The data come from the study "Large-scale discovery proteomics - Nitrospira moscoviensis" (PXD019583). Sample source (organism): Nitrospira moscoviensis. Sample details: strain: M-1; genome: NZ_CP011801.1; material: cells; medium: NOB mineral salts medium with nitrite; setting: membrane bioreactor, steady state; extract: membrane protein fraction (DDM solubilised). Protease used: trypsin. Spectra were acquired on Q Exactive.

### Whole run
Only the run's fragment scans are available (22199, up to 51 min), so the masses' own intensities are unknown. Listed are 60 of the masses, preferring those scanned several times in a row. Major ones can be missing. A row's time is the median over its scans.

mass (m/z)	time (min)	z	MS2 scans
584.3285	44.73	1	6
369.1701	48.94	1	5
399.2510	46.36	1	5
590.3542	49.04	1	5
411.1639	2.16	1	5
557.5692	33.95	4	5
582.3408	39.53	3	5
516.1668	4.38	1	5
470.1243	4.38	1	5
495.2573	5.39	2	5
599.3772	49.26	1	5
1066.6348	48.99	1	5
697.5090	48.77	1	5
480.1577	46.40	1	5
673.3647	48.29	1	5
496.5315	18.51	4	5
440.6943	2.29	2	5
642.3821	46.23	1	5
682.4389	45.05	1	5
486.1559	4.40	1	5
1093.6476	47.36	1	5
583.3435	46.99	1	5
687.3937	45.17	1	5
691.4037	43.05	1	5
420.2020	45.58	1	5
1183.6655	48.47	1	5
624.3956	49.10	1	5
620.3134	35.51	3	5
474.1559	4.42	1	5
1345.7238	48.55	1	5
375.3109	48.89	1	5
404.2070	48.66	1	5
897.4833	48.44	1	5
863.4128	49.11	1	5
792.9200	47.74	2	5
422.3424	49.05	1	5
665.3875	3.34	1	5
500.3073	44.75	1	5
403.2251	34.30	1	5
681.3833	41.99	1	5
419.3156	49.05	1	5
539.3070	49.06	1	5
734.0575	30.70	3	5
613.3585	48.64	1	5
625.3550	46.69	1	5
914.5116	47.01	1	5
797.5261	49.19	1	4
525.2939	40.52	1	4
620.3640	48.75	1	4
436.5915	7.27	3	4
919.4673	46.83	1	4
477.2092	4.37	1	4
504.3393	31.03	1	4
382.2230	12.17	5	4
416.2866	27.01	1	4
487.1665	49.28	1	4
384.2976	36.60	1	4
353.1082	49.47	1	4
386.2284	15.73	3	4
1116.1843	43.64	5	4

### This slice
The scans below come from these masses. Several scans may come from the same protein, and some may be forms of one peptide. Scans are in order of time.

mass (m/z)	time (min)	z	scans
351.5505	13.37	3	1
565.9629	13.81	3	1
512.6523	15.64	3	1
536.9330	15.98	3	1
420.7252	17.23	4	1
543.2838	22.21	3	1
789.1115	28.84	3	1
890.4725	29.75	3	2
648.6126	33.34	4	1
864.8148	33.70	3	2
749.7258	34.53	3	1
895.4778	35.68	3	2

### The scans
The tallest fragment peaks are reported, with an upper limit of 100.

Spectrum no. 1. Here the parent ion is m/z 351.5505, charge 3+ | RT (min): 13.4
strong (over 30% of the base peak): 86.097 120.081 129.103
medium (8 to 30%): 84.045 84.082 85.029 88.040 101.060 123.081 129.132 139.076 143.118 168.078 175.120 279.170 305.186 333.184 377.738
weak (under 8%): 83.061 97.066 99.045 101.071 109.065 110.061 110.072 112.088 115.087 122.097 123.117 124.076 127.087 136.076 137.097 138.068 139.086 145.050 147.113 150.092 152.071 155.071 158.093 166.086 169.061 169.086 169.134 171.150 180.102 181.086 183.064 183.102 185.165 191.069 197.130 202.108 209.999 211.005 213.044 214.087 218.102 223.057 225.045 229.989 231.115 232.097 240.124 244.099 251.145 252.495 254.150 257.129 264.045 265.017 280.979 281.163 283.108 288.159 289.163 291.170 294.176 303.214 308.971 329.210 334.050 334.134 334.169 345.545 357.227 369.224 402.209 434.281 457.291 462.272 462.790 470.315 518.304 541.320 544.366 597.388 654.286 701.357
Interpretation: QGIPVRLNR (99%)
Peak assignments: 86.097 (immonium L/I), 377.738 (y6++), 175.120 (y1), 168.078 (b2-H2O), 84.045 (immonium Q-NH3), 329.210 (y5++), 369.224 (y6-NH3++), 112.088 (immonium R-NH3), 158.093 (a2), 101.071 (a1), 289.163 (y2), 281.163 (b3-H2O), 541.320 (y4-NH3), 345.545 (prec-H2O+++), 462.790 (y8++), 169.061 (b2-NH3), 434.281 (y7++)

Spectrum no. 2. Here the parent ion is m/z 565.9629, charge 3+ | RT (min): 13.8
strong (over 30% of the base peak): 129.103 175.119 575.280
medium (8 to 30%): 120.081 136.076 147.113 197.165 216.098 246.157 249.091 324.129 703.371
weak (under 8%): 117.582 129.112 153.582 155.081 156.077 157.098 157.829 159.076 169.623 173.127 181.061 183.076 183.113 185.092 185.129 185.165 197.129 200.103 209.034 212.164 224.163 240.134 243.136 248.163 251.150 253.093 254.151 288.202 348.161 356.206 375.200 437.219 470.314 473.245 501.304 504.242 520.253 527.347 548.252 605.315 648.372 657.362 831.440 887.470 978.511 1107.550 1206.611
Interpretation: KITM(ox)VEFQKAEEAR (99%)
Peak assignments: 575.280 (y5), 175.119 (y1), 246.157 (y2), 120.081 (immonium F), 703.371 (y6), 504.242 (y4), 375.200 (y3), 1107.550 (y9), 1206.611 (y10), 978.511 (y8), 831.440 (y7), 348.161 (internal-TM(ox)V), 473.245 (b4-NH3)

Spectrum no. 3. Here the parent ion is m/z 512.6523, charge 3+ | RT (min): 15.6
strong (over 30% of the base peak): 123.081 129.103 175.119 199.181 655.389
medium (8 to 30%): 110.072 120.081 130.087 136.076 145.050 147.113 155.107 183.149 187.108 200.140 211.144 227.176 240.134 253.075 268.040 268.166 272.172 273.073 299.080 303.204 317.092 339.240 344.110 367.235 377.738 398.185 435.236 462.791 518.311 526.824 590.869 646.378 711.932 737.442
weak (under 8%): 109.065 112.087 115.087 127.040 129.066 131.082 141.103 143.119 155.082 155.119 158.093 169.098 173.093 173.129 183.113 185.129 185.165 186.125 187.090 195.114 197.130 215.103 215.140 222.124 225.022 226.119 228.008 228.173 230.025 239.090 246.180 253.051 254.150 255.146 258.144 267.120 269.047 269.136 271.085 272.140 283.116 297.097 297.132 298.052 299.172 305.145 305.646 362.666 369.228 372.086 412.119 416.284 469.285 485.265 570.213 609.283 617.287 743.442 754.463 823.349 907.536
Against scan 1, this peptide measures about 483.31 Da heavier. Shared peaks include that scan's y1, y6++ and y8++.
Interpretation: LIEKQGIPVRLNR (99%)
Peak assignments: 199.181 (a2), 655.389 (y11++), 175.119 (y1), 590.869 (y10++), 268.166 (internal-GIP), 526.824 (y9++), 737.442 (y6-NH3), 462.791 (y8++), 367.235 (internal-GIPV), 227.176 (b2), 711.932 (y12++), 518.311 (y9-NH3++), 377.738 (y6++), 112.087 (immonium R-NH3), 299.172 (internal-QGI), 754.463 (y6), 369.228 (y6-NH3++), 158.093 (y1-NH3)

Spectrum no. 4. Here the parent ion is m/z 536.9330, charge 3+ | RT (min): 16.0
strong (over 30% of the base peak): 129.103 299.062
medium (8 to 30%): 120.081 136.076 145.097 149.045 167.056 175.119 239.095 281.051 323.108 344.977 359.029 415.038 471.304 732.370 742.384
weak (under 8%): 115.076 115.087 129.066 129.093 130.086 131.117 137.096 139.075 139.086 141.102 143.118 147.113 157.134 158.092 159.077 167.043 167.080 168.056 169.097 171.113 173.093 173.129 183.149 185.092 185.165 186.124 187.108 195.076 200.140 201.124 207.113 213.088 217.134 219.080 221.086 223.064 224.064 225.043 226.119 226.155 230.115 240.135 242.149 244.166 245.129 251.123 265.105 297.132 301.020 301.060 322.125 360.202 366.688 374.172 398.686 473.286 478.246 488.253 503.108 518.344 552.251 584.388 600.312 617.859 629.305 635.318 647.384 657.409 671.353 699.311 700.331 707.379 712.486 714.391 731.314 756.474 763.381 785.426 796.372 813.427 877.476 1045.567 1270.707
Interpretation: LGGRTDAAAPFEM(ox)TR (90%)
Peak assignments: 175.119 (y1), 732.370 (y6-CH4SO), 742.384 (b8), 120.081 (immonium F), 785.426 (a9), 635.318 (y5-CH4SO), 398.686 (y6++), 813.427 (b9), 699.311 (y5), 600.312 (b6), 796.372 (y6), 552.251 (y4), 714.391 (a8), 143.118 (a2), 671.353 (b7), 366.688 (y6-CH4SO++), 200.140 (a3), 171.113 (b2), 158.092 (y1-NH3)

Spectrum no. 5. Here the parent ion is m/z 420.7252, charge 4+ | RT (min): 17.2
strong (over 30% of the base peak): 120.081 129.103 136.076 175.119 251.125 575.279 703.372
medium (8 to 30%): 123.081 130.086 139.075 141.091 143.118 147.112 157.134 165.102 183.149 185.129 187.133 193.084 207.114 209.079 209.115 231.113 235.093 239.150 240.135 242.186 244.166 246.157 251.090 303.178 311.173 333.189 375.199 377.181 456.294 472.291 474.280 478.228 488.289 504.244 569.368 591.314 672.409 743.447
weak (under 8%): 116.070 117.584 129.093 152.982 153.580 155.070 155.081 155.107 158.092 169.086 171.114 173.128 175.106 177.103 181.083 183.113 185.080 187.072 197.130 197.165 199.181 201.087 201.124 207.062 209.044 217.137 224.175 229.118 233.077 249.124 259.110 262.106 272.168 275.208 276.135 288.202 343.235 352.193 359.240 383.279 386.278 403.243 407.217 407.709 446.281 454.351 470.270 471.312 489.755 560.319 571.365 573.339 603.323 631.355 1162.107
Relative to scan 2, the neutral mass is about 16.00 Da lighter. Recurring here: that scan's y1, y2, y3, y4, y5 and y6.
Interpretation: KITMVEFQKAEEAR (99%)
Peak assignments: 120.081 (immonium F), 175.119 (y1), 575.279 (y5), 703.372 (y6), 246.157 (y2), 474.280 (b4), 504.244 (y4), 375.199 (y3), 242.186 (b2), 446.281 (a4), 407.217 (y7-H2O++), 343.235 (b3), 489.755 (y8++), 407.709 (y7-NH3++), 573.339 (b5), 158.092 (y1-NH3), 352.193 (y6++), 224.175 (b2-H2O)

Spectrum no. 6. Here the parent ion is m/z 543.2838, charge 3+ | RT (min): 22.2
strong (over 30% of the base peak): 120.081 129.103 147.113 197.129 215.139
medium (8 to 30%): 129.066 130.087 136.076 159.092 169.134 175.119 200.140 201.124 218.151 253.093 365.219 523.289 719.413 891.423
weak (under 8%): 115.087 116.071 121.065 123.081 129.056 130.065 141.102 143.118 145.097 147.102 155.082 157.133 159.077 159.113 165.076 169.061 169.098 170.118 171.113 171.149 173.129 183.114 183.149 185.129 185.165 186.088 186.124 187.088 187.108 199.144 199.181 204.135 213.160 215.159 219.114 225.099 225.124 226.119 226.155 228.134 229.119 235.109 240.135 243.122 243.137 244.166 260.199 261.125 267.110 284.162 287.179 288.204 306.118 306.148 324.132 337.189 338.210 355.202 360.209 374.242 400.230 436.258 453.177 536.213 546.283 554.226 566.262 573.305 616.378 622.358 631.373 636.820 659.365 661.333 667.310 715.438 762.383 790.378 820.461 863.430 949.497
Interpretation: EILADHETPVSAFAK (99%)
Peak assignments: 129.103 (y1-H2O), 215.139 (a2), 120.081 (immonium F), 147.113 (y1), 218.151 (y2), 523.289 (y5), 130.087 (y1-NH3), 719.413 (y7), 365.219 (y3), 891.423 (b8-H2O), 201.124 (y2-NH3), 200.140 (y2-H2O), 790.378 (b7-H2O), 324.132 (internal-ADH), 949.497 (y9), 453.177 (internal-ADHE), 820.461 (y8), 436.258 (y4), 622.358 (y6), 243.137 (b2), 306.148 (internal-SAF), 636.820 (y12++), 225.124 (b2-H2O), 183.114 (y3++), 338.210 (b3-H2O), 284.162 (internal-PVS), 661.333 (b6-H2O), 573.305 (internal-PVSAFA), 360.209 (y7++)

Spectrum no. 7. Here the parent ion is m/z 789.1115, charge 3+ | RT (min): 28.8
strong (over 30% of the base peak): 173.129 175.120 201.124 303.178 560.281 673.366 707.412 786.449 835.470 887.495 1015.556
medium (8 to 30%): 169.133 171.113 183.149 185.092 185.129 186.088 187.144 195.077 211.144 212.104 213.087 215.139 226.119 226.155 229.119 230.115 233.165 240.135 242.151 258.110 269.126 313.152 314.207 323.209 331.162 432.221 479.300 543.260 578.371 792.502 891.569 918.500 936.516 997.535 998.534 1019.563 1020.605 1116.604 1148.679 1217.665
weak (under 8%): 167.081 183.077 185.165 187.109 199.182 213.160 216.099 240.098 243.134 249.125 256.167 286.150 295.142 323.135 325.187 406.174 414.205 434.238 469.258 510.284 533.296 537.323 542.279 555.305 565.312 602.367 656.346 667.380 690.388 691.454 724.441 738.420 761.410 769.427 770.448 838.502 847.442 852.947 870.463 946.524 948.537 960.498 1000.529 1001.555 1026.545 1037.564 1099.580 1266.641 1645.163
Interpretation: SILPPKGVVEQTTQTIIQEQR (99%)
Peak assignments: 201.124 (b2), 173.129 (a2), 673.366 (y5), 887.495 (y7), 560.281 (y4), 786.449 (y6), 175.120 (y1), 1015.556 (y8), 303.178 (y2), 432.221 (y3), 1116.604 (y9), 230.115 (internal-QT), 578.371 (internal-PPKGVV), 323.209 (internal-PPK), 314.207 (b3), 998.534 (y8-NH3), 212.104 (internal-QT-H2O), 1217.665 (y10), 891.569 (b9), 215.139 (internal-TI), 1020.605 (b10), 187.144 (internal-TI-CO), 1148.679 (b11), 242.151 (internal-IQ), 226.155 (internal-PK), 229.119 (internal-VE), 211.144 (internal-LP), 183.149 (internal-LP-CO), 313.152 (internal-QTT-H2O), 258.110 (internal-EQ), 792.502 (b8), 543.260 (y4-NH3), 331.162 (internal-QTT), 997.535 (y8-H2O), 479.300 (internal-PPKGV), 240.098 (internal-EQ-H2O), 1099.580 (y9-NH3), 667.380 (b13-NH3++), 656.346 (y5-NH3), 286.150 (y2-NH3), 256.167 (internal-GVV), 769.427 (y6-NH3), 870.463 (y7-NH3)

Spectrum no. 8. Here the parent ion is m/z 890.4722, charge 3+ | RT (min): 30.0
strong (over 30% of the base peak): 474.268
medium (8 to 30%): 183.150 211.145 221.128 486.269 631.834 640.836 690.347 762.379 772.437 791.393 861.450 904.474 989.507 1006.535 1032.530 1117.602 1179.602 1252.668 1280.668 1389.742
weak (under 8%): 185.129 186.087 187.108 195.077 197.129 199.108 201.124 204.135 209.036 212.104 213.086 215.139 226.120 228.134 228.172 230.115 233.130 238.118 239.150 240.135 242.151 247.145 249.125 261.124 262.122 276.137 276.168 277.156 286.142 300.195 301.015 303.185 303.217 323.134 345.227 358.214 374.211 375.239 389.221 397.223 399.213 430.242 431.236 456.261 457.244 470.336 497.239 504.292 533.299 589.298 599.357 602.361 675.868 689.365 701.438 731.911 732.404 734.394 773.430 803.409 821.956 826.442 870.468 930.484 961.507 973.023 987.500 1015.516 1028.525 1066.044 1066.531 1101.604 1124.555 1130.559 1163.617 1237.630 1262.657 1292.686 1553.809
Interpretation: TFVREEVQKYPLFQLTTDPTTR (99%)
Peak assignments: 474.268 (y4), 989.507 (b8), 1389.742 (y12), 791.393 (y7), 1179.602 (y10), 1032.530 (y9), 183.150 (internal-PL-CO), 861.450 (b7), 1117.602 (b9), 211.145 (internal-PL), 904.474 (y8), 762.379 (b6), 640.836 (b10++), 1280.668 (b10), 631.834 (b10-H2O++), 486.269 (internal-PLFQ), 221.128 (a2), 690.347 (y6), 1252.668 (a10), 358.214 (internal-PLF), 1292.686 (y11), 1015.516 (y9-NH3), 276.137 (internal-FQ), 247.145 (internal-FV), 249.125 (b2), 1262.657 (b10-H2O), 961.507 (a8), 228.134 (internal-VQ), 215.139 (internal-LT), 457.244 (y4-NH3), 456.261 (y4-H2O), 242.151 (internal-QL), 589.298 (y5), 374.211 (internal-YPL), 389.221 (internal-KYP), 261.124 (internal-YP), 197.129 (internal-LT-H2O), 504.292 (b4), 599.357 (internal-PLFQL), 689.365 (b11++), 199.108 (internal-PT), 213.086 (internal-DP), 276.168 (y2), 233.130 (internal-YP-CO)

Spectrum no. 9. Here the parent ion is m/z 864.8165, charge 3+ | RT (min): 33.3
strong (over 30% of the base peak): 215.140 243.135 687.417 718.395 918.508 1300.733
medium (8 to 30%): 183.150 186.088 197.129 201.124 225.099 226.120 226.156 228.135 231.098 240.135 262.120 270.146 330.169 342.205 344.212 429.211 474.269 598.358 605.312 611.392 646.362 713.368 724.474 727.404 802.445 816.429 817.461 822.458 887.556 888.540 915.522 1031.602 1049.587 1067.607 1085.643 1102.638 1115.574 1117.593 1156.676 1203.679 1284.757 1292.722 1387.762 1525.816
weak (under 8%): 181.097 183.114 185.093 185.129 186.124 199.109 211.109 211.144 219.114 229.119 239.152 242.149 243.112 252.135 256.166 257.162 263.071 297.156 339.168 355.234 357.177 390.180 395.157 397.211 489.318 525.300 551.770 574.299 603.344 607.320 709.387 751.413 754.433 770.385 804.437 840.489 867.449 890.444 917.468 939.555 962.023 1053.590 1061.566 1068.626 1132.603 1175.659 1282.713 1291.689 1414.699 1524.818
Interpretation: IEVQKEIVQHSPTALTVIMGLER as its M+1 isotope (99%)
Peak assignments: 243.135 (b2), 1300.733 (y12), 918.508 (y8), 215.140 (a2), 718.395 (y6), 1387.762 (y13), 1031.602 (y9), 817.461 (y7), 201.124 (internal-TV), 228.135 (internal-VQ), 342.205 (b3), 474.269 (y4), 1102.638 (y10), 605.312 (y5), 225.099 (internal-HS), 598.358 (b5), 1203.679 (y11), 1049.587 (b9-H2O), 1525.816 (y14 M+1), 1067.607 (b9), 727.404 (b6), 822.458 (b7-H2O), 270.146 (internal-PTA), 646.362 (b11++), 185.129 (internal-AL), 211.109 (internal-EV-H2O), 939.555 (b8), 229.119 (internal-EV), 840.489 (b7), 709.387 (b6-H2O), 525.300 (b9-H2O++), 1524.818 (y14), 1291.689 (b11), 1282.713 (y12-H2O), 199.109 (internal-PT), 181.097 (internal-PT-H2O), 357.177 (internal-EVQ), 185.093 (internal-SP), 252.135 (internal-PTA-H2O), 183.114 (internal-TV-H2O), 339.168 (internal-EVQ-H2O), 257.162 (internal-QK)

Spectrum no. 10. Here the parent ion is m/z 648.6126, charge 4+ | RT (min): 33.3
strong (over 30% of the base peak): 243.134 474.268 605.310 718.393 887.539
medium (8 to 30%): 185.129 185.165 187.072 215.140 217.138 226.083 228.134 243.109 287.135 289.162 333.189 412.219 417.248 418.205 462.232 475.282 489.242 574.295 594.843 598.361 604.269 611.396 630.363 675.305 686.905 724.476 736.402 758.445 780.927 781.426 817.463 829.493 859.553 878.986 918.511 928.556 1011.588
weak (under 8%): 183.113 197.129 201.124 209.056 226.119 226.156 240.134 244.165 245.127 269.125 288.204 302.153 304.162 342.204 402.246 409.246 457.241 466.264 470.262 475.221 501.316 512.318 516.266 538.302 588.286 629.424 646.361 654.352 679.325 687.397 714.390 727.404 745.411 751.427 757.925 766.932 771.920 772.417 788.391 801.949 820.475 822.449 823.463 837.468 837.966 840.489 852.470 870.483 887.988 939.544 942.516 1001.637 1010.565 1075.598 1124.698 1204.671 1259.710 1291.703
Interpretation: IEVQKEIVQHSPTALTVIMGLER (99%)
Peak assignments: 474.268 (y4), 605.310 (y5), 718.393 (y6), 243.134 (b2), 878.986 (b16-H2O++), 215.140 (a2), 781.426 (b14++ M+1), 817.463 (y7), 780.927 (b14++), 918.511 (y8), 228.134 (internal-VQ), 598.361 (b5), 417.248 (y3), 736.402 (b13-H2O++), 185.129 (internal-AL), 287.135 (y2-NH3), 772.417 (b14-NH3++), 745.411 (b13++), 1291.703 (b11), 646.361 (b11++), 823.463 (b7-NH3), 727.404 (b6), 304.162 (y2), 201.124 (internal-TV), 771.920 (b14-H2O++), 342.204 (b3), 837.966 (b15++ M+1), 1204.671 (b10), 840.489 (b7), 837.468 (b15++), 457.241 (y4-NH3), 183.113 (internal-TV-H2O), 939.544 (b8), 887.988 (b16++), 470.262 (b4), 302.153 (internal-IMG), 588.286 (y5-NH3)
Likely co-fragmented peptide: NQTTELALM(ox)VAEKVVQR/3 at m/z 649.36, with 243.109 (b2), 402.246 (y3), 501.316 (y4), 829.493 (y7), 928.556 (y8), 1075.598 (y9)

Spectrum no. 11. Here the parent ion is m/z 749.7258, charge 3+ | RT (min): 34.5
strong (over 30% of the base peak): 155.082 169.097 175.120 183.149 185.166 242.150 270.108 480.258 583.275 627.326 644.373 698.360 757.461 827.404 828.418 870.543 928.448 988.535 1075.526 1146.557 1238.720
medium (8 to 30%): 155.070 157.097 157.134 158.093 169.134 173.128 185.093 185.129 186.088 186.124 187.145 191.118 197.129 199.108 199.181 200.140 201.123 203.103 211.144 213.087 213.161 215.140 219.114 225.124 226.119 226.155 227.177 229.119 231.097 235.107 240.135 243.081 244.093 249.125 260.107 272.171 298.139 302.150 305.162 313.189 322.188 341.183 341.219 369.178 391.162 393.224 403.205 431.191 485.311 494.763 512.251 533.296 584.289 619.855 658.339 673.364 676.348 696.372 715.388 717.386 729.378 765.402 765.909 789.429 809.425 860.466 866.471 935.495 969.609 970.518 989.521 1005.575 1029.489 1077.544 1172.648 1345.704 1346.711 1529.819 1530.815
Interpretation: LQAPPHATATIAFTEAFSAFR (99%)
Peak assignments: 698.360 (y6), 242.150 (b2), 175.120 (y1), 928.448 (y8), 827.404 (y7), 627.326 (y5), 1075.526 (y9), 480.258 (y4), 1146.557 (y10), 988.535 (b10), 1172.648 (b12), 970.518 (b10-H2O), 313.189 (b3), 158.093 (y1-NH3), 225.124 (b2-NH3), 494.763 (b10++), 393.224 (y3), 305.162 (y2-NH3), 322.188 (y2), 715.388 (b7)

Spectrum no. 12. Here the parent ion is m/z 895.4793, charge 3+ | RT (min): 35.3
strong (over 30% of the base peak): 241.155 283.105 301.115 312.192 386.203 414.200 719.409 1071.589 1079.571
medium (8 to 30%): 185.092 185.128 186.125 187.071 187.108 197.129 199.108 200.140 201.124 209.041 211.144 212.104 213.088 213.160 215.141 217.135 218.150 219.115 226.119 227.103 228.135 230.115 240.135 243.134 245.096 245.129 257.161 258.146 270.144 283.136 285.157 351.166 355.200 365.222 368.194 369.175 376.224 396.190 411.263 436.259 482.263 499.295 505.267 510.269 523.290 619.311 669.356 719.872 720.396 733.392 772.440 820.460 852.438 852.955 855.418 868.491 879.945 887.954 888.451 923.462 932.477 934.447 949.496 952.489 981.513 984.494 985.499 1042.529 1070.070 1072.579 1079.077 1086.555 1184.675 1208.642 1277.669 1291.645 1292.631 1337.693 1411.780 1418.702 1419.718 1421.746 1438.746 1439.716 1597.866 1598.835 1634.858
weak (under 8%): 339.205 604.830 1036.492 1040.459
Interpretation: EGNLIPLYREILADHETPVSAFAK as its M+1 isotope (99%)
Peak assignments: 301.115 (b3), 283.105 (b3-H2O), 414.200 (b4), 1079.571 (y19++ M+1), 386.203 (a4), 719.409 (y7), 1079.077 (y19++), 201.124 (y2-NH3), 396.190 (b4-H2O), 820.460 (y8), 720.396 (b7-NH3), 365.222 (y3), 218.150 (y2), 355.200 (internal-PVSA), 523.290 (y5), 240.135 (internal-VSA-H2O), 200.140 (y2-H2O), 1086.555 (y10), 932.477 (b16++), 949.496 (y9), 772.440 (internal-PLYREI), 436.259 (y4), 1597.866 (b14), 285.157 (internal-GNL), 733.392 (b13-NH3++), 187.071 (b2), 1277.669 (y23++), 923.462 (b16-H2O++), 1070.070 (y19-H2O++), 1411.780 (b12), 258.146 (internal-VSA), 505.267 (y5-H2O)

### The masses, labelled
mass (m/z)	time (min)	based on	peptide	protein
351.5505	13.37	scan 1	QGIPVRLNR	Band 7 domain-containing protein (A0A0K2G9F0)
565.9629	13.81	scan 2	KITM(ox)VEFQKAEEAR	Band 7 domain-containing protein (A0A0K2G9F0)
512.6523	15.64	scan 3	LIEKQGIPVRLNR	Band 7 domain-containing protein (A0A0K2G9F0)
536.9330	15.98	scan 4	LGGRTDAAAPFEM(ox)TR	Light-independent protochlorophyllide reductase subunit B-like C-terminal domain-containing protein (A0A0K2G743)
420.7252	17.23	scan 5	KITMVEFQKAEEAR	Band 7 domain-containing protein (A0A0K2G9F0)
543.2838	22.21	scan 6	EILADHETPVSAFAK	trpE
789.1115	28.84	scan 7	SILPPKGVVEQTTQTIIQEQR	Band 7 domain-containing protein (A0A0K2G9F0)
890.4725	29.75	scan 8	TFVREEVQKYPLFQLTTDPTTR	Band 7 domain-containing protein (A0A0K2G9F0)
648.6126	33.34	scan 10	IEVQKEIVQHSPTALTVIMGLER	Band 7 domain-containing protein (A0A0K2G9F0)
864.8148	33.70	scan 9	IEVQKEIVQHSPTALTVIMGLER as its M+1 isotope	Band 7 domain-containing protein (A0A0K2G9F0)
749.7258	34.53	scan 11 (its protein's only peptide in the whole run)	LQAPPHATATIAFTEAFSAFR	PIN domain-containing protein (A0A0K2GFE7) (rests on one peptide)
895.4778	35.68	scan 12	EGNLIPLYREILADHETPVSAFAK as its M+1 isotope	trpE

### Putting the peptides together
- Scans 1, 2, 3, 5, 7, 8, 9 and 10: 6 peptides of Band 7 domain-containing protein (NITMOv2_1147, A0A0K2G9F0). These scans cover residues 126-147, 162-174, 179-213 and 244-266 of its 278 residues.
- Scans 6 and 12: 2 peptides of Anthranilate synthase component 1 (trpE, A0A0K2GCN8). These scans cover residues 19-42 of its 498 residues.